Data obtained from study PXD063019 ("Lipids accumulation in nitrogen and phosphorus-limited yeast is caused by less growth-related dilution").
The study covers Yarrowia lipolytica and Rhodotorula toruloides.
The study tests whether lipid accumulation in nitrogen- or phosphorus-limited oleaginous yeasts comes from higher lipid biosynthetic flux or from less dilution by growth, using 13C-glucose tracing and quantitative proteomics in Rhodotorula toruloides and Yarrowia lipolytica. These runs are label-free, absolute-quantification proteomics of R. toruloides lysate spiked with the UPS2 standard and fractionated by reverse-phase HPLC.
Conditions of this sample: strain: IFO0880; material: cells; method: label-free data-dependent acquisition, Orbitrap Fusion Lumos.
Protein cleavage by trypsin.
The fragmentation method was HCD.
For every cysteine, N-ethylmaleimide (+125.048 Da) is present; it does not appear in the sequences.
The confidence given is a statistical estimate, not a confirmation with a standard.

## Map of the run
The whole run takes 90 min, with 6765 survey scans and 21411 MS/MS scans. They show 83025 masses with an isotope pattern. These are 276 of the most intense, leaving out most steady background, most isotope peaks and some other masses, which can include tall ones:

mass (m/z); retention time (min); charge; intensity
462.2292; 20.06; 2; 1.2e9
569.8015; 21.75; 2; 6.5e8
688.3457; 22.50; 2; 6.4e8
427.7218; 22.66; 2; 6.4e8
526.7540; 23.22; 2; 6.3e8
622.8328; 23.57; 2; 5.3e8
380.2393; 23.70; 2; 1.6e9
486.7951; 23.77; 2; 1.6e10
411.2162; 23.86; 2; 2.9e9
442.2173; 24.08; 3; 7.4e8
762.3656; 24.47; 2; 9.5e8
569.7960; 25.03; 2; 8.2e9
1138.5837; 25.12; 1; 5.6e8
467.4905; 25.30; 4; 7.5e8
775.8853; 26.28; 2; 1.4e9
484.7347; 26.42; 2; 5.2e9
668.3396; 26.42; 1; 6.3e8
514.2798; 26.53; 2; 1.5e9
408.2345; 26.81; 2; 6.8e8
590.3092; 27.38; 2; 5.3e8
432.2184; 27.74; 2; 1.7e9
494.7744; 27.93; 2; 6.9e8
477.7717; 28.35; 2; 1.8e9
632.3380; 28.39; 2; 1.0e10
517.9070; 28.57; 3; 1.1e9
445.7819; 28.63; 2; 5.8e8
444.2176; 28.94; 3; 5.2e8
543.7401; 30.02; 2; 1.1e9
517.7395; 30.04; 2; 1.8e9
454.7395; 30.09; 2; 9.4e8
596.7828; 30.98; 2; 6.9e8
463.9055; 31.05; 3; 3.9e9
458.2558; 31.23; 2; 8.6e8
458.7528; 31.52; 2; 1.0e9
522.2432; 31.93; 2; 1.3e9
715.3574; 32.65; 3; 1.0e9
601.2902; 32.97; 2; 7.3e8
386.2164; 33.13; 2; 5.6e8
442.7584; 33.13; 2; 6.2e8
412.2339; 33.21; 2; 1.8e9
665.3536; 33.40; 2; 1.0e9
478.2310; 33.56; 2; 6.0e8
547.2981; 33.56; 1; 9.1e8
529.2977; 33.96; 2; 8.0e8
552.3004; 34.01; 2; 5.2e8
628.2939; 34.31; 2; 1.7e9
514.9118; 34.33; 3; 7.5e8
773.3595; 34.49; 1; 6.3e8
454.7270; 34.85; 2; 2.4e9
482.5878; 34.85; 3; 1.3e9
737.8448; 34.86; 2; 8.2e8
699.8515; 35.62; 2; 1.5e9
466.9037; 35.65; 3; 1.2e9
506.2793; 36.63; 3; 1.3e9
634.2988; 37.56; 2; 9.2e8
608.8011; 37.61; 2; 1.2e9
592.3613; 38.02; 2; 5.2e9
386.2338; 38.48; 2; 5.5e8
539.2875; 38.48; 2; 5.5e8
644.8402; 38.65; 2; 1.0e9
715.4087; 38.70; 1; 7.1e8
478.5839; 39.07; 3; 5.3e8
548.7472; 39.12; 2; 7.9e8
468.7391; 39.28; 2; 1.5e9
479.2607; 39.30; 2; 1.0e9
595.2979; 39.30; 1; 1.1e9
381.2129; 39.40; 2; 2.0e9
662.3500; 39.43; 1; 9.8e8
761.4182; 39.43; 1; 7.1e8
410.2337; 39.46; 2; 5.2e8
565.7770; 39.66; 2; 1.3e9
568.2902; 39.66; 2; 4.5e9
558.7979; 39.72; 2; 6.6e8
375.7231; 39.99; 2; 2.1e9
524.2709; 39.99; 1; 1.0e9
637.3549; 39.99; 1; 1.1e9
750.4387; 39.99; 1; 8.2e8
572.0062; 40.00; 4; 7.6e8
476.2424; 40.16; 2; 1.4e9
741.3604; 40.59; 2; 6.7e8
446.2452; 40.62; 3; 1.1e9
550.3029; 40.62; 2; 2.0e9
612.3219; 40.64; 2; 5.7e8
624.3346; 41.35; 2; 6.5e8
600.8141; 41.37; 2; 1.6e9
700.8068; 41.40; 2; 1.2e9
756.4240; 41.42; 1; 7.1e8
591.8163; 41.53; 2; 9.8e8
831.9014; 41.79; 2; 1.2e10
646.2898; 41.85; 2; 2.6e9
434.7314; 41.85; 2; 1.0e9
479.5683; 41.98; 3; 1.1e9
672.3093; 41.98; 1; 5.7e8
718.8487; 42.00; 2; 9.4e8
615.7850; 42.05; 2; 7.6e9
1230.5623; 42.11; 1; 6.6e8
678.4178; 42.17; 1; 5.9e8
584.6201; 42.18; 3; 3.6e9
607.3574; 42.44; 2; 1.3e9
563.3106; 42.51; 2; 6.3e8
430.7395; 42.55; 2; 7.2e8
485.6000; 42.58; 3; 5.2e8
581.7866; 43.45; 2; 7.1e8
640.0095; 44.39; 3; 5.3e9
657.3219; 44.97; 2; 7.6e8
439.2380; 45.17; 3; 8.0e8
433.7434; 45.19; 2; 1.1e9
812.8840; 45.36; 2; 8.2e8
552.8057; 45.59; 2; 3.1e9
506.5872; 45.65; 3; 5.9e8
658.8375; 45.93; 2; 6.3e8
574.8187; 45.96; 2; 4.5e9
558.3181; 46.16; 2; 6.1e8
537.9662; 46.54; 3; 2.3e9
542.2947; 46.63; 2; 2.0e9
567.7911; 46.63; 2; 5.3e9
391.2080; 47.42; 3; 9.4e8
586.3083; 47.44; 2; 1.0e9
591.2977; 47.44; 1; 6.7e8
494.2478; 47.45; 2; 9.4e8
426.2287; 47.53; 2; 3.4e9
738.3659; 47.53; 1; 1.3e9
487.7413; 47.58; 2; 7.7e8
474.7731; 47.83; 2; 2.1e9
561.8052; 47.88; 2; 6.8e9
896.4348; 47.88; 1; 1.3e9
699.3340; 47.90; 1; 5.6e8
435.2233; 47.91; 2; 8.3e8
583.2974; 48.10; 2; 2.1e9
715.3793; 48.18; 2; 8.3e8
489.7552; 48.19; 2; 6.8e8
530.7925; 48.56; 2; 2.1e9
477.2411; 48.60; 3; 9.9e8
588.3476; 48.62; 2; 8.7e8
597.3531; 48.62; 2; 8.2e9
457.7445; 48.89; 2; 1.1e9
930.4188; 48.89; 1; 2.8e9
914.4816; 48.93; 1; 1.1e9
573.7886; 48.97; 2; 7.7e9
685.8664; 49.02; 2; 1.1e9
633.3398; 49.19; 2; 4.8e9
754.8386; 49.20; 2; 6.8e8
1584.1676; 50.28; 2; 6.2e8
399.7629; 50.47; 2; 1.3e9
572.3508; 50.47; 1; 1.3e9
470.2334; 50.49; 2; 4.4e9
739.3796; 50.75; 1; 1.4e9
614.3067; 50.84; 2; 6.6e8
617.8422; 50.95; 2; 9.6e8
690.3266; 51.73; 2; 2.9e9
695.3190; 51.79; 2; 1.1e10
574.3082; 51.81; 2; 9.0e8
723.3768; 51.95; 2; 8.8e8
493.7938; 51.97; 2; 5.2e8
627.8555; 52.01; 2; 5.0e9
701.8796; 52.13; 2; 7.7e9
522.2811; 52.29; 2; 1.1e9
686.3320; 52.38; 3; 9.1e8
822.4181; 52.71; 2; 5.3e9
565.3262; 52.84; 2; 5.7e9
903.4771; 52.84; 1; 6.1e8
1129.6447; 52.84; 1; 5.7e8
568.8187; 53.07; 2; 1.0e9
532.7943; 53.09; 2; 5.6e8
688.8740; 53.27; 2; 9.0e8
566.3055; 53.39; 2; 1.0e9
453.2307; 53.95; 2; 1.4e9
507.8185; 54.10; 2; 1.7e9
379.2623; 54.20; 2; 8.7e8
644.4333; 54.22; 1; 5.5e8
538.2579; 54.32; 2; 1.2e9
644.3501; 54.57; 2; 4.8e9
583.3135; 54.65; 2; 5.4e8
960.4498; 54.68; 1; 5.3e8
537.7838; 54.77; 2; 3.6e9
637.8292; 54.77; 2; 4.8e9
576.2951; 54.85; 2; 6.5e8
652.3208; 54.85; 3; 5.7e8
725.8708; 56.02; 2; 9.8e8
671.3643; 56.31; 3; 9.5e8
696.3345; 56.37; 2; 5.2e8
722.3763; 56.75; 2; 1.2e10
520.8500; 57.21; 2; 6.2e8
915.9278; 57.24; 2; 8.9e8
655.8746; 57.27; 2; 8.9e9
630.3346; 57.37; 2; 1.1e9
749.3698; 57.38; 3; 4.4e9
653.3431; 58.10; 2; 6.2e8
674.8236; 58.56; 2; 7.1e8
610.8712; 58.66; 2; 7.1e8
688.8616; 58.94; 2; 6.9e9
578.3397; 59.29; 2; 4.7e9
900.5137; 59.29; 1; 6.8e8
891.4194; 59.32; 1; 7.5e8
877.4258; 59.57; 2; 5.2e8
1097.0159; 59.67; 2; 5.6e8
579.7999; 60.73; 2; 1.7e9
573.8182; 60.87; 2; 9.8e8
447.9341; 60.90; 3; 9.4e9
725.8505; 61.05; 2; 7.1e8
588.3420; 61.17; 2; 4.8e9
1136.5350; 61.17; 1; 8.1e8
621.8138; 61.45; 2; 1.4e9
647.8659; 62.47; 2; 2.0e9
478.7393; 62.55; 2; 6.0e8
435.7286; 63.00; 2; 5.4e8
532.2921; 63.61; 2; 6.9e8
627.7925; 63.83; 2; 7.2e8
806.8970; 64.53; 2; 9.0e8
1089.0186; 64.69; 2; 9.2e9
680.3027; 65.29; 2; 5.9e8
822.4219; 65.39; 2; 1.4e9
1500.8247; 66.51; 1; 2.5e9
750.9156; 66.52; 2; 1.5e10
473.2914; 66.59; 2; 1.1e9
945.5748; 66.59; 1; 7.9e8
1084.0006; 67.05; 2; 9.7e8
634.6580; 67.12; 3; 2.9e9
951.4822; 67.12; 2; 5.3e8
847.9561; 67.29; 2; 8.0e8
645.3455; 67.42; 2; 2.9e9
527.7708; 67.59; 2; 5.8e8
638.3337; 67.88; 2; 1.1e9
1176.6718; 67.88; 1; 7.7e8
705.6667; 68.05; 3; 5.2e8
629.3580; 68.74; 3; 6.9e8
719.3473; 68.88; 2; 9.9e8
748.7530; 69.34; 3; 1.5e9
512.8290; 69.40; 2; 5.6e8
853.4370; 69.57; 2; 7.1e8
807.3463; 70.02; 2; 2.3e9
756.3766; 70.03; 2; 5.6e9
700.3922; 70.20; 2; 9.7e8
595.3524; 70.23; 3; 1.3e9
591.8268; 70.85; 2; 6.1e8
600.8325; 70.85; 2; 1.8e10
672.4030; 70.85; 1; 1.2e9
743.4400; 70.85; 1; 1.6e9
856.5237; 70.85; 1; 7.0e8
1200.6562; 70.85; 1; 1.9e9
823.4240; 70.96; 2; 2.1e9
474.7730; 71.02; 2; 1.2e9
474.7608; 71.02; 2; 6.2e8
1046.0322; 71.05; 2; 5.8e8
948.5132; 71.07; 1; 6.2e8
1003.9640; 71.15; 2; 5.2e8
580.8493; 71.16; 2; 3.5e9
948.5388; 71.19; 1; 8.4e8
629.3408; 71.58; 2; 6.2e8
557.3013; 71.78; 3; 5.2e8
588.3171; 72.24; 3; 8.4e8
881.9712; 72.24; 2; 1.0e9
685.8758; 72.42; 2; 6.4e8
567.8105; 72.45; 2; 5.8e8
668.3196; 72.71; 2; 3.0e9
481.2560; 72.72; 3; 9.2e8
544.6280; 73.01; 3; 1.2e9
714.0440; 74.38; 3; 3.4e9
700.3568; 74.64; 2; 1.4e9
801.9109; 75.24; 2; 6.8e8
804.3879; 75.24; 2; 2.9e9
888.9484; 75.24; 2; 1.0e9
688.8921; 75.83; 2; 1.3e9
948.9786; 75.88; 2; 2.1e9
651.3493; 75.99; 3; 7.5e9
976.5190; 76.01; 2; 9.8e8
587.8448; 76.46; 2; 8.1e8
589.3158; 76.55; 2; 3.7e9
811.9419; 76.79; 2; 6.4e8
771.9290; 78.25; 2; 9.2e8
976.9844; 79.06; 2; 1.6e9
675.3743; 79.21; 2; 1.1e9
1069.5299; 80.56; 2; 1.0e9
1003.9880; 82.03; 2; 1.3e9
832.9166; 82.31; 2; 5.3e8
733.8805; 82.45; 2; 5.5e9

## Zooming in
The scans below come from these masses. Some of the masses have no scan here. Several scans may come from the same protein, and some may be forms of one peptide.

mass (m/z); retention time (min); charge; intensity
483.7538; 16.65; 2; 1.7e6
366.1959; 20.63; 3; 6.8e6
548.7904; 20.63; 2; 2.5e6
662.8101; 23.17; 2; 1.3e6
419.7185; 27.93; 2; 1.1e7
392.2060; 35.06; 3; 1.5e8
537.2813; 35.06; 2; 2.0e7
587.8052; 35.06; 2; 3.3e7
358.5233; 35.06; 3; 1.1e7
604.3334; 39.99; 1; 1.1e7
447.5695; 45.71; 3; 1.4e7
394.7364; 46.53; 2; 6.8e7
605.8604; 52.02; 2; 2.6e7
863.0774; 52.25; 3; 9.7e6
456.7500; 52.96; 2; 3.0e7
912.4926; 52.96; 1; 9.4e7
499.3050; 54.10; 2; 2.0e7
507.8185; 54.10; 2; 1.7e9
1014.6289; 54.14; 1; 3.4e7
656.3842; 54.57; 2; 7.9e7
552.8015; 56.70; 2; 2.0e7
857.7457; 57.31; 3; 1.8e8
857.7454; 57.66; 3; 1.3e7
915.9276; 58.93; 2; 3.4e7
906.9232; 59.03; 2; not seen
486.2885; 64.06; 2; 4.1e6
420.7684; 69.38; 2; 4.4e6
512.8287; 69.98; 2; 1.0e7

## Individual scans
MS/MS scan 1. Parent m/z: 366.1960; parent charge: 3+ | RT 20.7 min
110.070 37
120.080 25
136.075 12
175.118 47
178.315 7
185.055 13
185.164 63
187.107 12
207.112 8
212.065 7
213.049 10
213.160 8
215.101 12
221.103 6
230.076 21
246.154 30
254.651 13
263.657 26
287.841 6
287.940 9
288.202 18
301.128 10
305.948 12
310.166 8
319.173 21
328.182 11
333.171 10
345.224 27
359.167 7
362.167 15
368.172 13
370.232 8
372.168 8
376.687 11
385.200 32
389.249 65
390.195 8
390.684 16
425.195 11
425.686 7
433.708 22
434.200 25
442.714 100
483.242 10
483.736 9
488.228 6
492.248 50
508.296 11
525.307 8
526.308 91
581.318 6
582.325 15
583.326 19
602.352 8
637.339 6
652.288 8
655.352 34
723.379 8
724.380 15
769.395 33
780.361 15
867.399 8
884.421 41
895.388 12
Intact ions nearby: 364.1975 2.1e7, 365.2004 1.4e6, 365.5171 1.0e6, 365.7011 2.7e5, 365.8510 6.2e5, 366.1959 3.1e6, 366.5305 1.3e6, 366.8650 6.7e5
Peak assignments: 175.118 [y1 +R] | 288.202 [y2 +I] | 389.249 [y3 +T] | 526.308 [y4 +H] | 263.657 [y4^2+] | 655.352 [y5 +E] | 769.395 [y6 +N] | 385.200 [y6^2+] | 884.421 [y7 +D] | 442.714 [y7^2+] | 492.248 [y8^2+ +V] | 213.160 [b2 +LV] | 328.182 [b3 +D] | 508.296 [y4-H2O] | 254.651 [y4-H2O^2+] | 637.339 [y5-H2O] | 319.173 [y5-H2O^2+] | 376.687 [y6-NH3^2+] | 867.399 [y7-NH3] | 433.708 [y7-H2O^2+] | 434.200 [y7-NH3^2+] | 483.242 [y8-H2O^2+] | 483.736 [y8-NH3^2+] | 185.164 [a2] | 187.107 [int. VD-CO] | 215.101 [int. VD] | 230.076 [int. DN] | 110.070 [imm H]
Candidates, best first: {"LVDNEHTIR": "secure"}
Source protein: Elongation factor 3 (FGENESH: predicted gene_12.28, A0A0K3CMT4)

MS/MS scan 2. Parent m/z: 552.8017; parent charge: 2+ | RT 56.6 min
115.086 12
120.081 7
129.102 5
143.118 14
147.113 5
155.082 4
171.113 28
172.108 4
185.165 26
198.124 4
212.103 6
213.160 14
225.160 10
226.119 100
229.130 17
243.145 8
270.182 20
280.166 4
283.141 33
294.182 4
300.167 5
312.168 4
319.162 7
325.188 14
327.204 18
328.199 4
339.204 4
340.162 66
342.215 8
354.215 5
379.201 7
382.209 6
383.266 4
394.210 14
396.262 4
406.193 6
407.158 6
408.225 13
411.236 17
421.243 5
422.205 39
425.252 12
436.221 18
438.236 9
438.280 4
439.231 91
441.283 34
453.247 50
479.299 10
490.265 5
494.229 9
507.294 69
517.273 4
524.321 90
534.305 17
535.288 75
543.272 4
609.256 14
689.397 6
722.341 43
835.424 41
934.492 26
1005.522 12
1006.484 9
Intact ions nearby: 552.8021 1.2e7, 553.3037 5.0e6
Peak assignments: 147.113 [y1 +K] | 379.201 [y3 +MT] | 494.229 [y4 +N(deam)] | 609.256 [y5 +D] | 722.341 [y6 +I] | 835.424 [y7 +I] | 934.492 [y8 +V] | 1005.522 [y9 +A] | 171.113 [b2 +VA] | 270.182 [b3 +V] | 383.266 [b4 +I] | 129.102 [y1-H2O] | 143.118 [a2]
Candidates, best first: {"VAVIIDN(deam)MTK": "secure"}
Source protein: Elongation factor 3 (FGENESH: predicted gene_12.28, A0A0K3CMT4)

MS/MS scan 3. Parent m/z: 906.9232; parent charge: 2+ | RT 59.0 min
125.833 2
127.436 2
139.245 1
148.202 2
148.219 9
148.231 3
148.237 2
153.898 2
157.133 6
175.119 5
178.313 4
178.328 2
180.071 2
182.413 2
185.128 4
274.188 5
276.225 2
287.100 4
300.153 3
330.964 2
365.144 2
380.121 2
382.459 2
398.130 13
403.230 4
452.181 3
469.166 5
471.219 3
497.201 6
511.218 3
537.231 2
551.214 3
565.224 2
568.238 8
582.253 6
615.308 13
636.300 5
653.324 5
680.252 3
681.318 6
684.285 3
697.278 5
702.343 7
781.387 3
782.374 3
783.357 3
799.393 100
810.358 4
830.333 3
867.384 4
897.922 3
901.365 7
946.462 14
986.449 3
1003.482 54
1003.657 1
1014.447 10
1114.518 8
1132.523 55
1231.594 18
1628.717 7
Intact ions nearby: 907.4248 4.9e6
Peak assignments: 175.119 [y1 +R] | 274.188 [y2 +V] | 403.230 [y3 +E] | 615.308 [y5 +PD] | 702.343 [y6 +S] | 799.393 [y7 +P] | 946.462 [y8 +F] | 1003.482 [y9 +G] | 1132.523 [y10 +E] | 1231.594 [y11 +V] | 1628.717 [y15] | 185.128 [b2 +AI] | 300.153 [b3 +D] | 471.219 [b5 +NG] | 582.253 [b6 +Q(-nh3)] | 681.318 [b7 +V] | 810.358 [b8 +E] | 867.384 [b9 +G] | 1014.447 [b10 +F] | 781.387 [y7-H2O] | 782.374 [y7-NH3] | 986.449 [y9-NH3] | 1114.518 [y10-H2O] | 565.224 [b6-NH3] | 157.133 [a2] | 653.324 [a7] | 897.922 [precursor-H2O^2+] | 287.100 [int. DNG] | 398.130 [int. DNGQ(-nh3)]
Candidates, best first: {"AIDNGQ(-nh3)VEGFPSPDEVR": "favoured"}
Source protein: Elongation factor 3 (FGENESH: predicted gene_12.28, A0A0K3CMT4), if the peptide is right

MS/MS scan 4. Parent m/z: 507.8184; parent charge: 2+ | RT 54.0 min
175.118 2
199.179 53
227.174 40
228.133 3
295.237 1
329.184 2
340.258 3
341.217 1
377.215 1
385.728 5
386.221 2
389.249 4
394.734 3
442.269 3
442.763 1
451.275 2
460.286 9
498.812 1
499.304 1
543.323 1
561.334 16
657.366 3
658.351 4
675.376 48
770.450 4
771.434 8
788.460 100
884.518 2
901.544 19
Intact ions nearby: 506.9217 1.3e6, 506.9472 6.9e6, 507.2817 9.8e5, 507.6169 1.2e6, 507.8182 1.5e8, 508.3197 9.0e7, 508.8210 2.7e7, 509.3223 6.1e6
Peak assignments: 175.118 [y1 +R] | 389.249 [y3 +TL] | 460.286 [y4 +A] | 561.334 [y5 +T] | 675.376 [y6 +N] | 788.460 [y7 +L] | 394.734 [y7^2+] | 901.544 [y8 +L] | 451.275 [y8^2+] | 227.174 [b2 +IL] | 340.258 [b3 +L] | 543.323 [y5-H2O] | 657.366 [y6-H2O] | 658.351 [y6-NH3] | 329.184 [y6-H2O^2+] | 770.450 [y7-H2O] | 771.434 [y7-NH3] | 385.728 [y7-H2O^2+] | 386.221 [y7-NH3^2+] | 884.518 [y8-NH3] | 442.763 [y8-NH3^2+] | 199.179 [a2] | 498.812 [precursor-H2O^2+] | 499.304 [precursor-NH3^2+] | 228.133 [int. LN] | 341.217 [int. LLN]
Candidates, best first: {"ILLNTATLR": "secure"}
Source protein: Elongation factor 3 (FGENESH: predicted gene_12.28, A0A0K3CMT4)

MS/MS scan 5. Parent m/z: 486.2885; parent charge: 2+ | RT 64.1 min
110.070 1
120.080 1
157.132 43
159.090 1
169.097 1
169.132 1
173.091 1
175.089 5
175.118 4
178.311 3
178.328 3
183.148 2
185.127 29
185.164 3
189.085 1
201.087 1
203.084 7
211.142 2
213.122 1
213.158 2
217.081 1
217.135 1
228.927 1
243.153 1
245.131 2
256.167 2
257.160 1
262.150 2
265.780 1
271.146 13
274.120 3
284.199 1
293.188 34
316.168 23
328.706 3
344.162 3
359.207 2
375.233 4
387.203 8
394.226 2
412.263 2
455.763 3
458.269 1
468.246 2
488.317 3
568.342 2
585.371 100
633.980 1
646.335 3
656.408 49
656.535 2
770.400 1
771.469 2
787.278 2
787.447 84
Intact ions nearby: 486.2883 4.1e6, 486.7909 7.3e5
Peak assignments: 175.118 [y1 +R] | 262.150 [y2 +S] | 375.233 [y3 +L] | 488.317 [y4 +L] | 585.371 [y5 +P] | 293.188 [y5^2+] | 656.408 [y6 +A] | 328.706 [y6^2+] | 787.447 [y7 +M] | 394.226 [y7^2+] | 185.127 [b2 +AL] | 316.168 [b3 +M] | 387.203 [b4 +A] | 568.342 [y5-NH3] | 157.132 [a2] | 359.207 [a4] | 169.097 [int. AP] | 175.089 [int. MA-CO] | 183.148 [int. PL-CO] | 203.084 [int. MA] | 211.142 [int. PL] | 217.135 [int. LM-CO] | 245.131 [int. LM]
Candidates, best first: {"ALMAPLLSR": "secure"}
Source protein: Elongation factor 3 (FGENESH: predicted gene_12.28, A0A0K3CMT4)

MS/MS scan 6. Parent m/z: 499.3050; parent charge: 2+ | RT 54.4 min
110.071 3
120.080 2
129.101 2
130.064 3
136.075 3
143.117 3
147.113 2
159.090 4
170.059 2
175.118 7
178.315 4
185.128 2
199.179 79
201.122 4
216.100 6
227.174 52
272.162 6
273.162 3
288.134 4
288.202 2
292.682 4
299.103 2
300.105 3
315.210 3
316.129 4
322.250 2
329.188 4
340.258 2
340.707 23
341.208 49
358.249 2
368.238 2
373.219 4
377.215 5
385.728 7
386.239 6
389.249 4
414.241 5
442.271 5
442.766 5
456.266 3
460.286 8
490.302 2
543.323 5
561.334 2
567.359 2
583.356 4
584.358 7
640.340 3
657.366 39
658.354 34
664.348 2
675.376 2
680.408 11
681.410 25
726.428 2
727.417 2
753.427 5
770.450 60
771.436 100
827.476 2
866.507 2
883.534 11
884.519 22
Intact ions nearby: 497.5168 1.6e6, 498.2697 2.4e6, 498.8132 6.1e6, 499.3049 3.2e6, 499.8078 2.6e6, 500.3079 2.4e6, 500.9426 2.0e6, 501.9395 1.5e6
Compared with scan 4, the neutral mass is about 17.03 Da lighter. Recurring here: that scan's b2, b3, y1, y3, y4 and y5. Moved by the same mass, divided by the ion's charge: that scan's y6 to 658.354, y7 to 771.436, y8 to 884.519, y8^2+ to 442.766.
Peak assignments: 175.118 [y1 +R] | 288.202 [y2 +L] | 389.249 [y3 +T] | 460.286 [y4 +A] | 561.334 [y5 +T] | 658.354 [y6 +N(-nh3)] | 771.436 [y7 +L] | 884.519 [y8 +L] | 442.766 [y8^2+] | 227.174 [b2 +IL] | 340.258 [b3 +L] | 442.271 [y4-H2O] | 543.323 [y5-H2O] | 272.162 [y5-H2O^2+] | 640.340 [y6-H2O] | 753.427 [y7-H2O] | 377.215 [y7-H2O^2+] | 866.507 [y8-H2O] | 322.250 [b3-H2O] | 199.179 [a2] | 490.302 [precursor-H2O^2+]
Candidates, best first: {"ILLN(-nh3)TATLR": "favoured"}
Source protein: Elongation factor 3 (FGENESH: predicted gene_12.28, A0A0K3CMT4), if the peptide is right

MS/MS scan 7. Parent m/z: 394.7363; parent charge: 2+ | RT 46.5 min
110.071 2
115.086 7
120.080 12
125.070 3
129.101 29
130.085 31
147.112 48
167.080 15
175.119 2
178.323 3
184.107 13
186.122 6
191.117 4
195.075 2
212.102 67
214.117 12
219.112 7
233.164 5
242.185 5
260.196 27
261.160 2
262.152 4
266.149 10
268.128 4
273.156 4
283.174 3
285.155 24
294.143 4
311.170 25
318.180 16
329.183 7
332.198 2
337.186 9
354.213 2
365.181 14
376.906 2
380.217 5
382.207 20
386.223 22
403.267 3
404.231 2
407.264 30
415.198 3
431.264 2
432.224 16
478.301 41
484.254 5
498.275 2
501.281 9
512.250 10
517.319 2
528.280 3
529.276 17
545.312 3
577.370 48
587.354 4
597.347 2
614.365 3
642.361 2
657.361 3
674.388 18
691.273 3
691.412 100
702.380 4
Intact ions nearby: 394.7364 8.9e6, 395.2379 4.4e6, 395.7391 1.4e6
Peak assignments: 147.112 [y1 +K] | 260.196 [y2 +L] | 407.264 [y3 +F] | 478.301 [y4 +A] | 577.370 [y5 +V] | 691.412 [y6 +N] | 212.102 [b2 +PN] | 311.170 [b3 +V] | 382.207 [b4 +A] | 529.276 [b5 +F] | 642.361 [b6 +L] | 129.101 [y1-H2O] | 130.085 [y1-NH3] | 242.185 [y2-H2O] | 674.388 [y6-NH3] | 195.075 [b2-NH3] | 294.143 [b3-NH3] | 365.181 [b4-NH3] | 512.250 [b5-NH3] | 184.107 [a2] | 283.174 [a3] | 354.213 [a4] | 501.281 [a5] | 614.365 [a6] | 386.223 [precursor-NH3^2+] | 186.122 [int. NV-CO] | 191.117 [int. AF-CO] | 214.117 [int. NV] | 219.112 [int. AF] | 233.164 [int. FL-CO] | 261.160 [int. FL] | 285.155 [int. NVA] | 318.180 [int. VAF] | 332.198 [int. AFL] | 431.264 [int. VAFL] | 432.224 [int. NVAF] | 120.080 [imm F]
Candidates, best first: {"PNVAFLK": "secure"}
Source protein: Serine/threonine-protein phosphatase (RHTO0S_06e06348g, A0A061B287)

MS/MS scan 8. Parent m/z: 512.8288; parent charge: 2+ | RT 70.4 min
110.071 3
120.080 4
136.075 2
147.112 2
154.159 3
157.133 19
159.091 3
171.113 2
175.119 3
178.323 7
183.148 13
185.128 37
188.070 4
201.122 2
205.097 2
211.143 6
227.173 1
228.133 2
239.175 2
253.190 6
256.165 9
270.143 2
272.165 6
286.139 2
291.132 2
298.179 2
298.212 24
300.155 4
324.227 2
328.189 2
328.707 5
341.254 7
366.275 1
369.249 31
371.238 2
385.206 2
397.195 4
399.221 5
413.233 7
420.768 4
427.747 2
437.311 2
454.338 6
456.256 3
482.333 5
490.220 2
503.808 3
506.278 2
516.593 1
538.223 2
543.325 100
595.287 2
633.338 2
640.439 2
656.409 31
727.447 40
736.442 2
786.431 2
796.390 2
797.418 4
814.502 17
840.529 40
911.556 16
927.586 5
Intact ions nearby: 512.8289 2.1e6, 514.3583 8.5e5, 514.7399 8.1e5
Peak assignments: 175.119 [y1 +R] | 543.325 [y5] | 272.165 [y5^2+] | 656.409 [y6 +L] | 328.707 [y6^2+] | 727.447 [y7 +A] | 840.529 [y8 +L] | 420.768 [y8^2+] | 185.128 [b2 +IA] | 298.212 [b3 +L] | 369.249 [b4 +A] | 482.333 [b5 +L] | 157.133 [a2] | 341.254 [a4] | 454.338 [a5] | 183.148 [int. LP-CO] | 201.122 [int. SI] | 211.143 [int. LP] | 256.165 [int. ALA]
Candidates, best first: {"IALALPASIR": "secure"}
Source protein: Elongation factor 3 (FGENESH: predicted gene_12.28, A0A0K3CMT4)

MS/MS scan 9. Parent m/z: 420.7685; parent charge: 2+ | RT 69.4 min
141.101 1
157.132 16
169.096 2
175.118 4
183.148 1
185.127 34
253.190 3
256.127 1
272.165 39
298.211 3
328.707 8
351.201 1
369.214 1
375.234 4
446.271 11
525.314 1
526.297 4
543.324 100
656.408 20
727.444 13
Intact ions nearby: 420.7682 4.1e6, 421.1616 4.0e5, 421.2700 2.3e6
Peak assignments: 175.118 [y1 +R] | 375.234 [y3 +SL] | 446.271 [y4 +A] | 543.324 [y5 +P] | 272.165 [y5^2+] | 656.408 [y6 +L] | 328.707 [y6^2+] | 727.444 [y7 +A] | 185.127 [b2 +LA] | 298.211 [b3 +L] | 525.314 [y5-H2O] | 526.297 [y5-NH3] | 157.132 [a2] | 141.101 [int. PA-CO] | 169.096 [int. PA] | 256.127 [int. PAS] | 369.214 [int. LPAS]
Candidates, best first: {"LALPASLR": "uncertain", "LALPASIR": "uncertain"}
The sequence fits with Ile and with Leu.
Source protein: Elongation factor 3 (FGENESH: predicted gene_12.28, A0A0K3CMT4)

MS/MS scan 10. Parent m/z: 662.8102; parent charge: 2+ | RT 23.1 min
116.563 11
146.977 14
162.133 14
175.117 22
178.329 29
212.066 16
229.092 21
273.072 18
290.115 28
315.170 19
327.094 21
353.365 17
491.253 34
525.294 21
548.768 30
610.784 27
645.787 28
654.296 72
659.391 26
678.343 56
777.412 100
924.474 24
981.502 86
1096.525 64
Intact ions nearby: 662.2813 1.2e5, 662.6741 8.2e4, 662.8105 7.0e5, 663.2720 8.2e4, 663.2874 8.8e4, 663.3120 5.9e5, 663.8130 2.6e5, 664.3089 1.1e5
Peak assignments: 175.117 [y1 +R] | 525.294 [y4 +NHV] | 678.343 [y5 +H(ox)] | 777.412 [y6 +V] | 924.474 [y7 +F] | 981.502 [y8 +G] | 491.253 [y8^2+] | 1096.525 [y9 +D] | 548.768 [y9^2+] | 229.092 [b2 +NN] | 212.066 [b2-NH3] | 327.094 [b3-NH3] | 654.296 [precursor-NH3^2+]
Candidates, best first: {"NNDGFVH(ox)NHVR": "favoured", "NNDGFVHNH(ox)VR": "outside chance"}
Same sequence; the site is what is uncertain.
Source protein: Serine/threonine-protein phosphatase (RHTO0S_06e06348g, A0A061B287), if the peptide is right

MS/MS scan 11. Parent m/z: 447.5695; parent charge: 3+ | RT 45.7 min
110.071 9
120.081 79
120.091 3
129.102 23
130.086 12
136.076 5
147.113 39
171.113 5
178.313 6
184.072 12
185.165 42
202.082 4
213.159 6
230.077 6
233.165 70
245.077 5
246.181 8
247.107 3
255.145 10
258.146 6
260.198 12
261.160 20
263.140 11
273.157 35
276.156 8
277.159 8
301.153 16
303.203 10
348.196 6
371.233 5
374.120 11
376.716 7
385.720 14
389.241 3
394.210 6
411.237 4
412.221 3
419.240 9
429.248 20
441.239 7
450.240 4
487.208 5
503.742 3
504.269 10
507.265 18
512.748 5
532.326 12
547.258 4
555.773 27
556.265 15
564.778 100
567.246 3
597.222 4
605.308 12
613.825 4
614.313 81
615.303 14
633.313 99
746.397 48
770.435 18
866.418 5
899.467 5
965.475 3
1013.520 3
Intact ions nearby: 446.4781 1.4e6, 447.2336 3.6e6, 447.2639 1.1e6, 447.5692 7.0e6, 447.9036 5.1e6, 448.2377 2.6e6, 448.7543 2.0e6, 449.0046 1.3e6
Relative to scan 1, this peptide measures about 244.12 Da heavier. The peaks in common include scan 1's b2. Shifted by that mass, divided by the ion's charge: that scan's y1 to 419.240 (y3 here), y2 to 532.326 (y4 here), y4 to 770.435 (y6 here), y4^2+ to 385.720 (y6^2+ here), y5 to 899.467 (y7 here).
Peak assignments: 263.140 [y2 +PF] | 419.240 [y3 +R] | 532.326 [y4 +I] | 770.435 [y6 +HT] | 385.720 [y6^2+] | 899.467 [y7 +E] | 450.240 [y7^2+] | 1013.520 [y8 +N] | 507.265 [y8^2+] | 564.778 [y9^2+ +D] | 614.313 [y10^2+ +V] | 213.159 [b2 +LV] | 376.716 [y6-H2O^2+] | 441.239 [y7-H2O^2+] | 555.773 [y9-H2O^2+] | 556.265 [y9-NH3^2+] | 605.308 [y10-H2O^2+] | 185.165 [a2] | 202.082 [int. DN-CO] | 230.077 [int. DN] | 110.071 [imm H] | 120.081 [imm F]
Candidates, best first: {"LVDNEHTIRPF": "secure"}
Source protein: Elongation factor 3 (FGENESH: predicted gene_12.28, A0A0K3CMT4)

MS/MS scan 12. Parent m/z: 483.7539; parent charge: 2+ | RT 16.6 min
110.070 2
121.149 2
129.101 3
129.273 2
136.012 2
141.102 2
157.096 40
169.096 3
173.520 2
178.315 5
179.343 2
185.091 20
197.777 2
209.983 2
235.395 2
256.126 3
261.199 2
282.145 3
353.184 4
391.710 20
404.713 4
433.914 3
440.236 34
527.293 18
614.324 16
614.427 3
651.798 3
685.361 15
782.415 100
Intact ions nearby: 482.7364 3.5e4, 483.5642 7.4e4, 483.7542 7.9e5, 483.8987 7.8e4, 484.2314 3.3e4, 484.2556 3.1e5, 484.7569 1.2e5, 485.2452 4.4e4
Peak assignments: 527.293 [y5] | 614.324 [y6 +S] | 685.361 [y7 +A] | 782.415 [y8 +P] | 391.710 [y8^2+] | 440.236 [y9^2+ +P] | 185.091 [b2 +SP] | 282.145 [b3 +P] | 353.184 [b4 +A] | 157.096 [a2] | 141.102 [int. PA-CO] | 169.096 [int. PA] | 256.126 [int. PAS]
Candidates, best first: {"SPPASPSPAR": "probable"}
Source protein: Serine/threonine-protein phosphatase (RHTO0S_06e06348g, A0A061B287)

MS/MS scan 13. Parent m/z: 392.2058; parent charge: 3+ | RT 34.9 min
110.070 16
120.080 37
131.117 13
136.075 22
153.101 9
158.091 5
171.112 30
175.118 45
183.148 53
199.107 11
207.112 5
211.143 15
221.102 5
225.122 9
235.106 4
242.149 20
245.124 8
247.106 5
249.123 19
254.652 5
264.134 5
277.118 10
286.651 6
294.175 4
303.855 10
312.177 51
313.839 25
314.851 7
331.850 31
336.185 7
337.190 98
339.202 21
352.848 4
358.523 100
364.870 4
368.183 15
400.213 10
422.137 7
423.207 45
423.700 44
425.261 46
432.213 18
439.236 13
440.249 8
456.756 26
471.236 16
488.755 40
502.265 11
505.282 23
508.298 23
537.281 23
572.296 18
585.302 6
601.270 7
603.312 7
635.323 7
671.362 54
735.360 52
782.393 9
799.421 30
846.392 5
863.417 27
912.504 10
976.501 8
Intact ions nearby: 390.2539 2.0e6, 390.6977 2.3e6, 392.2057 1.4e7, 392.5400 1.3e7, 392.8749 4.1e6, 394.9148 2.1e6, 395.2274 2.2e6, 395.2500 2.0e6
Peak assignments: 175.118 [y1 +R] | 312.177 [y2 +H] | 425.261 [y3 +L] | 572.296 [y4 +M(ox)] | 286.651 [y4^2+] | 735.360 [y5 +Y] | 368.183 [y5^2+] | 432.213 [y6^2+ +Q] | 976.501 [y7 +L] | 488.755 [y7^2+] | 537.281 [y8^2+ +P] | 358.523 [y8^3+] | 199.107 [b2 +TP] | 440.249 [b4 +LQ] | 603.312 [b5 +Y] | 158.091 [y1-NH3] | 508.298 [y4-CH4SO] | 254.652 [y4-CH4SO^2+] | 671.362 [y5-CH4SO] | 336.185 [y5-CH4SO^2+] | 799.421 [y6-CH4SO] | 400.213 [y6-CH4SO^2+] | 423.700 [y6-NH3^2+] | 912.504 [y7-CH4SO] | 456.756 [y7-CH4SO^2+] | 505.282 [y8-CH4SO^2+] | 585.302 [b5-H2O] | 171.112 [a2] | 339.202 [int. PLQ] | 502.265 [int. PLQY] | 110.070 [imm H] | 136.075 [imm Y]
Candidates, best first: {"TPLQYM(ox)LHR": "secure"}
Source protein: Elongation factor 3 (FGENESH: predicted gene_12.28, A0A0K3CMT4)

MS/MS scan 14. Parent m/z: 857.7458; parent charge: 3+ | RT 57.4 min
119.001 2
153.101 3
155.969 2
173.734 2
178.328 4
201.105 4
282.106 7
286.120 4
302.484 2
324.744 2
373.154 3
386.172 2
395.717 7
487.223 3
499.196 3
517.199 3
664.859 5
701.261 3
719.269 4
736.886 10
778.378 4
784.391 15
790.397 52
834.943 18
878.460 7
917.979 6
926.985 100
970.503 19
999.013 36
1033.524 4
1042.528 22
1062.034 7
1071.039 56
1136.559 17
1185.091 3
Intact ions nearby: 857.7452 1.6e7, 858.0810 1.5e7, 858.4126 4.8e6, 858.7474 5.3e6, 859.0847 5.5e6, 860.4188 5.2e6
Peak assignments: 395.717 [y7^2+] | 1033.524 [y10 +GAD] | 664.859 [y13^2+ +PVV] | 736.886 [y15^2+ +GS] | 834.943 [y17^2+ +PV] | 878.460 [y18^2+ +S] | 926.985 [y19^2+ +P] | 970.503 [y20^2+ +S] | 999.013 [y21^2+ +G] | 1042.528 [y22^2+ +S] | 1071.039 [y23^2+ +G] | 1136.559 [y24^2+ +M] | 1185.091 [y25^2+ +P] | 790.397 [y25^3+] | 719.269 [b8] | 917.979 [y19-H2O^2+] | 1062.034 [y23-H2O^2+] | 282.106 [b3-H2O] | 701.261 [b8-H2O] | 286.120 [int. PMG] | 373.154 [int. SPMG]
Candidates, best first: {"DSPMGSGSPSPVGSPVVGADGSAPFRR": "secure"}
Source protein: Serine/threonine-protein phosphatase (RHTO0S_06e06348g, A0A061B287)

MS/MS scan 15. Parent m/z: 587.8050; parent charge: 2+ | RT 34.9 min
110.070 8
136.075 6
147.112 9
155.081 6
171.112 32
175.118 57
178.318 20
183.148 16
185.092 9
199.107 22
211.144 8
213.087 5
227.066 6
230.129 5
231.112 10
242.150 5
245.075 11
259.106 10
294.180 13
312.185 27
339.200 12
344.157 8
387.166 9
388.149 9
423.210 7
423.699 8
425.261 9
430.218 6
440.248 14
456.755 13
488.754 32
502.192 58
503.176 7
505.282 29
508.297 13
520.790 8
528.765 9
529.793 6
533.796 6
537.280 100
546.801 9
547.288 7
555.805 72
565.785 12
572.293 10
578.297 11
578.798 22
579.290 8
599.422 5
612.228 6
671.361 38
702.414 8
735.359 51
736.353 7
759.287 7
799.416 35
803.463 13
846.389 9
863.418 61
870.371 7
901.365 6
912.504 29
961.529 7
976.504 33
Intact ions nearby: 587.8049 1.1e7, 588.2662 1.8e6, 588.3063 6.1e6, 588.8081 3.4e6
The same neutral mass as scan 13, at another charge and at about the same time. The peaks in common include scan 13's b4, y1, y3, y4, y5, y7, y7^2+ and y8^2+.
Peak assignments: 175.118 [y1 +R] | 425.261 [y3 +LH] | 572.293 [y4 +M(ox)] | 735.359 [y5 +Y] | 976.504 [y7 +LQ] | 488.754 [y7^2+] | 537.280 [y8^2+ +P] | 199.107 [b2 +TP] | 440.248 [b4 +LQ] | 508.297 [y4-CH4SO] | 671.361 [y5-CH4SO] | 799.416 [y6-CH4SO] | 846.389 [y6-NH3] | 423.699 [y6-NH3^2+] | 912.504 [y7-CH4SO] | 456.755 [y7-CH4SO^2+] | 505.282 [y8-CH4SO^2+] | 528.765 [y8-NH3^2+] | 294.180 [b3-H2O] | 171.112 [a2] | 555.805 [precursor-CH4SO^2+] | 578.798 [precursor-H2O^2+] | 579.290 [precursor-NH3^2+] | 183.148 [int. PL-CO] | 211.144 [int. PL] | 242.150 [int. LQ] | 339.200 [int. PLQ] | 110.070 [imm H] | 136.075 [imm Y]
Candidates, best first: {"TPLQYM(ox)LHR": "secure"}
Source protein: Elongation factor 3 (FGENESH: predicted gene_12.28, A0A0K3CMT4)

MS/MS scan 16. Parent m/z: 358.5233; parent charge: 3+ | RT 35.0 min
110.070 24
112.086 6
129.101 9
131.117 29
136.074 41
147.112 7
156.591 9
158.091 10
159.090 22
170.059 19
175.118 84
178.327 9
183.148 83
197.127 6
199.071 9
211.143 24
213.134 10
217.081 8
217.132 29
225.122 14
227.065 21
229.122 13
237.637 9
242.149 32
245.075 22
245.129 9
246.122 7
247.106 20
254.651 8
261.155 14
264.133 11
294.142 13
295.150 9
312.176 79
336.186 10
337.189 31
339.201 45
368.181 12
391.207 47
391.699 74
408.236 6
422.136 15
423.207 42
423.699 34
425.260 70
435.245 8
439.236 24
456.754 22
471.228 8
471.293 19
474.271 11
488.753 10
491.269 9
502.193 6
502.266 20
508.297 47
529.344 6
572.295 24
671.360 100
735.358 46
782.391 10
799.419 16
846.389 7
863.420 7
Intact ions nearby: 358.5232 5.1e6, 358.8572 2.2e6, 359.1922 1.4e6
Compared with scan 15, the neutral mass is about 101.05 Da lighter. The two peak together, so the shorter may have broken off the longer in the ion source. The peaks in common include scan 15's y1, y3, y4, y5 and y7^2+. Shifted by that mass: that scan's b4 to 339.201 (b3 here).
Peak assignments: 175.118 [y1 +R] | 312.176 [y2 +H] | 156.591 [y2^2+] | 425.260 [y3 +L] | 213.134 [y3^2+] | 572.295 [y4 +M(ox)] | 735.358 [y5 +Y] | 368.181 [y5^2+] | 863.420 [y6 +Q] | 488.753 [y7^2+ +L] | 211.143 [b2 +PL] | 339.201 [b3 +Q] | 502.266 [b4 +Y] | 158.091 [y1-NH3] | 295.150 [y2-NH3] | 408.236 [y3-NH3] | 508.297 [y4-CH4SO] | 671.360 [y5-CH4SO] | 336.186 [y5-CH4SO^2+] | 799.419 [y6-CH4SO] | 846.389 [y6-NH3] | 423.699 [y6-NH3^2+] | 456.754 [y7-CH4SO^2+] | 183.148 [a2] | 474.271 [a4] | 337.189 [precursor-CH4SO^3+] | 242.149 [int. LQ] | 110.070 [imm H] | 112.086 [imm R-NH3] | 136.074 [imm Y]
Candidates, best first: {"PLQYM(ox)LHR": "secure"}
Source protein: Elongation factor 3 (FGENESH: predicted gene_12.28, A0A0K3CMT4)

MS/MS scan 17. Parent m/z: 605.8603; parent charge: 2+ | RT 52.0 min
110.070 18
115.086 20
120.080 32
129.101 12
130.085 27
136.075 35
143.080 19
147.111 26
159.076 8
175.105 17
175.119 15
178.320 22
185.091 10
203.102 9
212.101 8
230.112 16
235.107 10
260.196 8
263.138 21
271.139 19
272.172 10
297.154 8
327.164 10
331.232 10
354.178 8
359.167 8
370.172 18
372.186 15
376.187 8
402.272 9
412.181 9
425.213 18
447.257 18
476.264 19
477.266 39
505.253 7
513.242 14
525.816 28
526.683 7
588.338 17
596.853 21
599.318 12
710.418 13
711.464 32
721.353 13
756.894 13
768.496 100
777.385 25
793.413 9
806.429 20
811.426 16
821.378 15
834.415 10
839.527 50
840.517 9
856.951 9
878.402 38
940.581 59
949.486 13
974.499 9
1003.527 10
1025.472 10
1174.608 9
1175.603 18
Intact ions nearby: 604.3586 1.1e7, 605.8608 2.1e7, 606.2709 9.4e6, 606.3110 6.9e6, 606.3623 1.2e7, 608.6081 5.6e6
Peak assignments: 147.111 [y1 +K] | 260.196 [y2 +I] | 331.232 [y3 +A] | 402.272 [y4 +A] | 711.464 [y7 +PLV] | 768.496 [y8 +G] | 839.527 [y9 +A] | 940.581 [y10 +T] | 143.080 [b2 +AA] | 271.139 [b3 +Q] | 372.186 [b4 +T] | 129.101 [y1-H2O] | 130.085 [y1-NH3] | 525.816 [y11-H2O^2+] | 354.178 [b4-H2O] | 425.213 [b5-H2O] | 115.086 [a2] | 596.853 [precursor-H2O^2+] | 212.101 [int. QT-H2O] | 230.112 [int. QT] | 327.164 [int. TAGP]
Candidates, best first: {"AAQTAGPLVAAIK": "secure"}
Source protein: Elongation factor 3 (FGENESH: predicted gene_12.28, A0A0K3CMT4)

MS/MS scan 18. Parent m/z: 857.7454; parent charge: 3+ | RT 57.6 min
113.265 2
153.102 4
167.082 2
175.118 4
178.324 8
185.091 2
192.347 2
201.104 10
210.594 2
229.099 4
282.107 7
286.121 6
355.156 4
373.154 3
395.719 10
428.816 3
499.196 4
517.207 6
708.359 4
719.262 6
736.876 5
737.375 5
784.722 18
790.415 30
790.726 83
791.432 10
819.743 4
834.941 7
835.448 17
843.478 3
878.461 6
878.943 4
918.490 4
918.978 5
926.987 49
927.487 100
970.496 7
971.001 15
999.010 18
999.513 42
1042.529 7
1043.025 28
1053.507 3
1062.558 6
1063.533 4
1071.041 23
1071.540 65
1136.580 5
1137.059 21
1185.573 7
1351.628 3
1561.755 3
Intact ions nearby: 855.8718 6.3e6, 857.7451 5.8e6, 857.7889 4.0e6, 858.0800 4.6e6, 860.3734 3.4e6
Same precursor as scan 14 and at about the same time. Shared peaks include scan 14's y15^2+, y17^2+, y18^2+, y19^2+, y20^2+, y21^2+, y22^2+ and y23^2+.
Peak assignments: 175.118 [y1 +R] | 395.719 [y7^2+] | 708.359 [y14^2+] | 736.876 [y15^2+ +G] | 834.941 [y17^2+ +PV] | 878.461 [y18^2+ +S] | 926.987 [y19^2+ +P] | 970.496 [y20^2+ +S] | 999.010 [y21^2+ +G] | 1042.529 [y22^2+ +S] | 1071.041 [y23^2+ +G] | 719.262 [b8] | 282.107 [b3-H2O] | 286.121 [int. PMG] | 373.154 [int. SPMG] | 517.207 [int. PMGSGS] | 737.375 [y15^2+ iso1] | 927.487 [y19^2+ iso1] | 971.001 [y20^2+ iso1] | 999.513 [y21^2+ iso1]
Candidates, best first: {"DSPMGSGSPSPVGSPVVGADGSAPFRR": "probable"}
Source protein: Serine/threonine-protein phosphatase (RHTO0S_06e06348g, A0A061B287)

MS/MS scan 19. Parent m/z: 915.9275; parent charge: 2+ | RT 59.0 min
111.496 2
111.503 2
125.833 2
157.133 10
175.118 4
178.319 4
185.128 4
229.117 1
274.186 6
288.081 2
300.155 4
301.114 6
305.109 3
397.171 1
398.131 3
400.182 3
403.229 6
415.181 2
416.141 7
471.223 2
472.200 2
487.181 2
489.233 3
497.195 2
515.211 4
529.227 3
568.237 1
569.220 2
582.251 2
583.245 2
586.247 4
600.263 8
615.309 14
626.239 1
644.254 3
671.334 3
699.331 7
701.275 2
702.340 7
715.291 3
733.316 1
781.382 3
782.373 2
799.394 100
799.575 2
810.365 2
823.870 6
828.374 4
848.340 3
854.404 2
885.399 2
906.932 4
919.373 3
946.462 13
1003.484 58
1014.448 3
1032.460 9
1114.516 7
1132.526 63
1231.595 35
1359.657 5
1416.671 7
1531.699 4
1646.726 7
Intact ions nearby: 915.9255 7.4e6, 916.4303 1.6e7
Peak assignments: 175.118 [y1 +R] | 274.186 [y2 +V] | 403.229 [y3 +E] | 615.309 [y5 +PD] | 702.340 [y6 +S] | 799.394 [y7 +P] | 946.462 [y8 +F] | 1003.484 [y9 +G] | 1132.526 [y10 +E] | 1231.595 [y11 +V] | 1359.657 [y12 +Q] | 1416.671 [y13 +G] | 1531.699 [y14 +N(deam)] | 1646.726 [y15 +D] | 823.870 [y15^2+] | 185.128 [b2 +AI] | 300.155 [b3 +D] | 415.181 [b4 +N(deam)] | 472.200 [b5 +G] | 600.263 [b6 +Q] | 699.331 [b7 +V] | 828.374 [b8 +E] | 885.399 [b9 +G] | 1032.460 [b10 +F] | 781.382 [y7-H2O] | 782.373 [y7-NH3] | 1114.516 [y10-H2O] | 397.171 [b4-H2O] | 582.251 [b6-H2O] | 810.365 [b8-H2O] | 1014.448 [b10-H2O] | 157.133 [a2] | 671.334 [a7] | 229.117 [int. ID] | 288.081 [int. DN(deam)G] | 301.114 [int. N(deam)GQ] | 400.182 [int. N(deam)GQV] | 416.141 [int. DN(deam)GQ]
Candidates, best first: {"AIDN(deam)GQVEGFPSPDEVR": "secure"}
Source protein: Elongation factor 3 (FGENESH: predicted gene_12.28, A0A0K3CMT4)

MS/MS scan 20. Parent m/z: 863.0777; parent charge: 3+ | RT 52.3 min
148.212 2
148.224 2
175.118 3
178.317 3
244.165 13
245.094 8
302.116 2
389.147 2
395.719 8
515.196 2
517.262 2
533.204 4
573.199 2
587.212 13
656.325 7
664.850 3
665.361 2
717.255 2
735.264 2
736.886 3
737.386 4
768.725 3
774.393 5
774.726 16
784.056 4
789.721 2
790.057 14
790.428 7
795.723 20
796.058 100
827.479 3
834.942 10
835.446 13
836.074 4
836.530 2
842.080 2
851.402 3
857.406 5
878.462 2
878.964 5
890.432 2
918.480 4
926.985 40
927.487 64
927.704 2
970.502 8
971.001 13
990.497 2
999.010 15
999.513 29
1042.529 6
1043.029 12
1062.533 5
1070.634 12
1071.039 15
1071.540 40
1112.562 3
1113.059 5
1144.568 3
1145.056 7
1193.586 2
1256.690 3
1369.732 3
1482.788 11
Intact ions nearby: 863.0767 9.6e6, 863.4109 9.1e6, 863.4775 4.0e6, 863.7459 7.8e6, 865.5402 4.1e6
Compared with scan 14, this peptide measures about 16.00 Da heavier. Shared peaks include that scan's y15^2+, y17^2+, y18^2+, y19^2+, y20^2+, y21^2+, y22^2+ and y23^2+. Shifted by that mass, divided by the ion's charge: that scan's b8 to 735.264, y24^2+ to 1144.568, y25^3+ to 795.723.
Peak assignments: 175.118 [y1 +R] | 790.428 [y7] | 395.719 [y7^2+] | 517.262 [y10^2+ +GAD] | 664.850 [y13^2+ +PVV] | 736.886 [y15^2+ +GS] | 834.942 [y17^2+ +PV] | 878.462 [y18^2+ +S] | 926.985 [y19^2+ +P] | 970.502 [y20^2+ +S] | 999.010 [y21^2+ +G] | 1042.529 [y22^2+ +S] | 1071.039 [y23^2+ +G] | 1144.568 [y24^2+ +M(ox)] | 795.723 [y25^3+ +P] | 735.264 [b8] | 918.480 [y19-NH3^2+] | 990.497 [y21-NH3^2+] | 1062.533 [y23-NH3^2+] | 1112.562 [y24-CH4SO^2+] | 573.199 [b6-H2O] | 717.255 [b8-H2O] | 857.406 [precursor-NH3^3+] | 302.116 [int. PM(ox)G] | 389.147 [int. SPM(ox)G] | 533.204 [int. PM(ox)GSGS] | 737.386 [y15^2+ iso1] | 835.446 [y17^2+ iso1] | 878.964 [y18^2+ iso1] | 927.487 [y19^2+ iso1] | 971.001 [y20^2+ iso1] | 999.513 [y21^2+ iso1] | 1043.029 [y22^2+ iso1] | 1113.059 [y24-CH4SO^2+ iso1]
Candidates, best first: {"DSPM(ox)GSGSPSPVGSPVVGADGSAPFRR": "secure"}
Source protein: Serine/threonine-protein phosphatase (RHTO0S_06e06348g, A0A061B287)

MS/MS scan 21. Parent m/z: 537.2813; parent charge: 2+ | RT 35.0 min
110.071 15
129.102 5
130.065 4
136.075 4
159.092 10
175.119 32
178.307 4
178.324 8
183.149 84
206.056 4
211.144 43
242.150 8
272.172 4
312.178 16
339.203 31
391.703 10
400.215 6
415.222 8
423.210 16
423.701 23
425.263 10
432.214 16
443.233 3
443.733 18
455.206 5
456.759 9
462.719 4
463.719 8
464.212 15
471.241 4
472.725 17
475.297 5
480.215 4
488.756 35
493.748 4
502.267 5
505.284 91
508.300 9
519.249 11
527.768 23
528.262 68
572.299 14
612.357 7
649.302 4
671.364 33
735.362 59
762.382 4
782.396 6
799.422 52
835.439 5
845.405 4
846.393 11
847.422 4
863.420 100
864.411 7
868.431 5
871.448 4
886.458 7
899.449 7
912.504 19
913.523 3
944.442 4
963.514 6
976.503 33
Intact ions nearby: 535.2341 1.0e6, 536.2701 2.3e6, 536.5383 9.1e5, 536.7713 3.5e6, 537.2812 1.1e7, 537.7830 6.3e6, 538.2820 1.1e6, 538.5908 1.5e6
The same neutral mass as scan 16, in a different charge state and at about the same time. Recurring here: that scan's b4, y1, y2, y3, y4, y5, y6 and y7^2+.
Peak assignments: 175.119 [y1 +R] | 312.178 [y2 +H] | 425.263 [y3 +L] | 572.299 [y4 +M(ox)] | 735.362 [y5 +Y] | 863.420 [y6 +Q] | 432.214 [y6^2+] | 976.503 [y7 +L] | 488.756 [y7^2+] | 211.144 [b2 +PL] | 339.203 [b3 +Q] | 502.267 [b4 +Y] | 649.302 [b5 +M(ox)] | 762.382 [b6 +L] | 899.449 [b7 +H] | 508.300 [y4-CH4SO] | 671.364 [y5-CH4SO] | 799.422 [y6-CH4SO] | 846.393 [y6-NH3] | 400.215 [y6-CH4SO^2+] | 423.701 [y6-NH3^2+] | 912.504 [y7-CH4SO] | 456.759 [y7-CH4SO^2+] | 183.149 [a2] | 871.448 [a7] | 505.284 [precursor-CH4SO^2+] | 242.150 [int. LQ] | 110.071 [imm H] | 136.075 [imm Y]
Candidates, best first: {"PLQYM(ox)LHR": "secure"}
Source protein: Elongation factor 3 (FGENESH: predicted gene_12.28, A0A0K3CMT4)

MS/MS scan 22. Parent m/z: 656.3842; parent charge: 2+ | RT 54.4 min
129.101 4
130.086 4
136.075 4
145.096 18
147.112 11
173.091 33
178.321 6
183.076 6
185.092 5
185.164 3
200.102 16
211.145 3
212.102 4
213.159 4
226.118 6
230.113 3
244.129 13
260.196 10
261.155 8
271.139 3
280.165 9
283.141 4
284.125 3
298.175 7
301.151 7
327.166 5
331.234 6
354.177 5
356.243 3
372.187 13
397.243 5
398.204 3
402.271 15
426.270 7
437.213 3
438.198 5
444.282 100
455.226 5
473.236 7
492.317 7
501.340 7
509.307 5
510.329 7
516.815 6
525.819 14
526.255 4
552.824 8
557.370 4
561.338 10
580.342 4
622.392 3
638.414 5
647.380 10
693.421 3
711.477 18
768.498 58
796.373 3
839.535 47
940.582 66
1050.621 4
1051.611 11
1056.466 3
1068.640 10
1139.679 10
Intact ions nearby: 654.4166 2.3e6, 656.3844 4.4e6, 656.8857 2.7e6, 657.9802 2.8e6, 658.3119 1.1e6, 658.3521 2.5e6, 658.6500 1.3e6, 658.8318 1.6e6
Relative to scan 17, this peptide measures about 101.05 Da heavier. Shared peaks include scan 17's y1, y2, y3, y4, y7, y8, y9 and y10. Moved by the same mass: scan 17's b2 to 244.129 (b3 here), b3 to 372.187 (b4 here), b4 to 473.236 (b5 here).
Peak assignments: 147.112 [y1 +K] | 260.196 [y2 +I] | 331.234 [y3 +A] | 402.271 [y4 +A] | 501.340 [y5 +V] | 711.477 [y7 +PL] | 356.243 [y7^2+] | 768.498 [y8 +G] | 839.535 [y9 +A] | 940.582 [y10 +T] | 1068.640 [y11 +Q] | 1139.679 [y12 +A] | 173.091 [b2 +TA] | 244.129 [b3 +A] | 372.187 [b4 +Q] | 473.236 [b5 +T] | 129.101 [y1-H2O] | 130.086 [y1-NH3] | 1050.621 [y11-H2O] | 1051.611 [y11-NH3] | 525.819 [y11-H2O^2+] | 561.338 [y12-H2O^2+] | 226.118 [b3-H2O] | 354.177 [b4-H2O] | 455.226 [b5-H2O] | 145.096 [a2] | 647.380 [precursor-H2O^2+] | 185.164 [int. LV-CO] | 200.102 [int. AQ] | 211.145 [int. PL] | 212.102 [int. QT-H2O] | 213.159 [int. LV] | 230.113 [int. QT] | 271.139 [int. AAQ] | 283.141 [int. AQT-H2O] | 301.151 [int. AQT] | 327.166 [int. TAGP]
Candidates, best first: {"TAAQTAGPLVAAIK": "secure"}
Source protein: Elongation factor 3 (FGENESH: predicted gene_12.28, A0A0K3CMT4)

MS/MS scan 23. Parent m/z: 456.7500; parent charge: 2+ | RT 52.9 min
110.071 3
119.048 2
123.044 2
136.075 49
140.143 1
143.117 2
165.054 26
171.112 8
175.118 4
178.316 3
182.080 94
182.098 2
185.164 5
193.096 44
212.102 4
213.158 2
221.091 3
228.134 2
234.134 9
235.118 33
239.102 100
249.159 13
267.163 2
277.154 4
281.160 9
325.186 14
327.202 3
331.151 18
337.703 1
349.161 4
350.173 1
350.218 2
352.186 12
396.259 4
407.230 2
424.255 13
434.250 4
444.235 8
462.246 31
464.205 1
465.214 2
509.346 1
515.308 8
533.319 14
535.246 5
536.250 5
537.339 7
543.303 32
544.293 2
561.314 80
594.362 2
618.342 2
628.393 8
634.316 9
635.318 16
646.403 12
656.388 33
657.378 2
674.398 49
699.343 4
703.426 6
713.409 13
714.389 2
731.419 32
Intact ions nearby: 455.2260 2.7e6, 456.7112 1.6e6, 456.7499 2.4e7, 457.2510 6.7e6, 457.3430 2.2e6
Peak assignments: 182.080 [y1 +Y] | 239.102 [y2 +G] | 352.186 [y3 +I] | 235.118 [b2 +HP] | 349.161 [b3 +N] | 462.246 [b4 +L] | 561.314 [b5 +V] | 281.160 [b5^2+] | 674.398 [b6 +I] | 337.703 [b6^2+] | 731.419 [b7 +G] | 221.091 [y2-H2O] | 331.151 [b3-H2O] | 444.235 [b4-H2O] | 543.303 [b5-H2O] | 656.388 [b6-H2O] | 713.409 [b7-H2O] | 714.389 [b7-NH3] | 434.250 [a4] | 533.319 [a5] | 646.403 [a6] | 703.426 [a7] | 143.117 [int. IG-CO] | 171.112 [int. IG] | 185.164 [int. LV-CO] | 212.102 [int. PN] | 213.158 [int. LV] | 228.134 [int. NL] | 325.186 [int. PNL] | 327.202 [int. NLV] | 424.255 [int. PNLV] | 537.339 [int. PNLVI] | 594.362 [int. PNLVIG] | 110.071 [imm H] | 136.075 [imm Y]
Candidates, best first: {"HPNLVIGY": "secure"}
Source protein: Elongation factor 3 (FGENESH: predicted gene_12.28, A0A0K3CMT4)

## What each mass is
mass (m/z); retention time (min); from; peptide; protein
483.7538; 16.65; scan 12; SPPASPSPAR; Serine/threonine-protein phosphatase (A0A061B287)
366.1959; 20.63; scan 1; LVDNEHTIR; Elongation factor 3 (A0A0K3CMT4)
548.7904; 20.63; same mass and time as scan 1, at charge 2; LVDNEHTIR; Elongation factor 3 (A0A0K3CMT4)
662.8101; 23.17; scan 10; NNDGFVH(ox)NHVR (uncertain); Serine/threonine-protein phosphatase (A0A061B287), if the peptide is right
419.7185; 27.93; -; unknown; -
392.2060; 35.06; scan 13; TPLQYM(ox)LHR; Elongation factor 3 (A0A0K3CMT4)
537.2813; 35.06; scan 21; PLQYM(ox)LHR; Elongation factor 3 (A0A0K3CMT4)
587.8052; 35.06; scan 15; TPLQYM(ox)LHR; Elongation factor 3 (A0A0K3CMT4)
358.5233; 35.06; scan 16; PLQYM(ox)LHR; Elongation factor 3 (A0A0K3CMT4)
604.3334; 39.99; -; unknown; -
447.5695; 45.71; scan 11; LVDNEHTIRPF; Elongation factor 3 (A0A0K3CMT4)
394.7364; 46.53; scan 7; PNVAFLK; Serine/threonine-protein phosphatase (A0A061B287)
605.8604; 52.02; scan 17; AAQTAGPLVAAIK; Elongation factor 3 (A0A0K3CMT4)
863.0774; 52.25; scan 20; DSPM(ox)GSGSPSPVGSPVVGADGSAPFRR; Serine/threonine-protein phosphatase (A0A061B287)
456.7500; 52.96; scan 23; HPNLVIGY; Elongation factor 3 (A0A0K3CMT4)
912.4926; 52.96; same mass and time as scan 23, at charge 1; HPNLVIGY; Elongation factor 3 (A0A0K3CMT4)
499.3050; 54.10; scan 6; ILLN(-nh3)TATLR (uncertain); Elongation factor 3 (A0A0K3CMT4), if the peptide is right
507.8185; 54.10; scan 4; ILLNTATLR; Elongation factor 3 (A0A0K3CMT4)
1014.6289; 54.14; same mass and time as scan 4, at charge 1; ILLNTATLR; Elongation factor 3 (A0A0K3CMT4)
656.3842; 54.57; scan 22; TAAQTAGPLVAAIK; Elongation factor 3 (A0A0K3CMT4)
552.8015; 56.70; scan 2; VAVIIDN(deam)MTK; Elongation factor 3 (A0A0K3CMT4)
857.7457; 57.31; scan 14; DSPMGSGSPSPVGSPVVGADGSAPFRR; Serine/threonine-protein phosphatase (A0A061B287)
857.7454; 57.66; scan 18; DSPMGSGSPSPVGSPVVGADGSAPFRR; Serine/threonine-protein phosphatase (A0A061B287)
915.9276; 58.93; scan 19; AIDN(deam)GQVEGFPSPDEVR; Elongation factor 3 (A0A0K3CMT4)
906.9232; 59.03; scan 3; AIDNGQ(-nh3)VEGFPSPDEVR (uncertain); Elongation factor 3 (A0A0K3CMT4), if the peptide is right
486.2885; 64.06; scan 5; ALMAPLLSR; Elongation factor 3 (A0A0K3CMT4)
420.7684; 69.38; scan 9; LALPASLR (I or L uncertain); Elongation factor 3 (A0A0K3CMT4)
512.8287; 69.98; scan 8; IALALPASIR; Elongation factor 3 (A0A0K3CMT4)

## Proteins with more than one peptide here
- Scans 1, 2, 4, 5, 8, 9, 11, 13, 15, 16, 17, 19, 21, 22 and 23: 13 peptides of Elongation factor 3 (FGENESH: predicted gene_12.28, A0A0K3CMT4). These scans cover residues 273-281, 294-314, 365-378, 422-431, 479-487, 510-526, 768-775 and 791-799 of its 1073 residues. Scans 3 and 6 may belong here too.
- Scans 7, 12, 14, 18 and 20: 3 peptides of Serine/threonine-protein phosphatase (RHTO0S_06e06348g, A0A061B287). These scans cover residues 74-80, 589-615 and 683-692 of its 692 residues. Scan 10 may belong here too.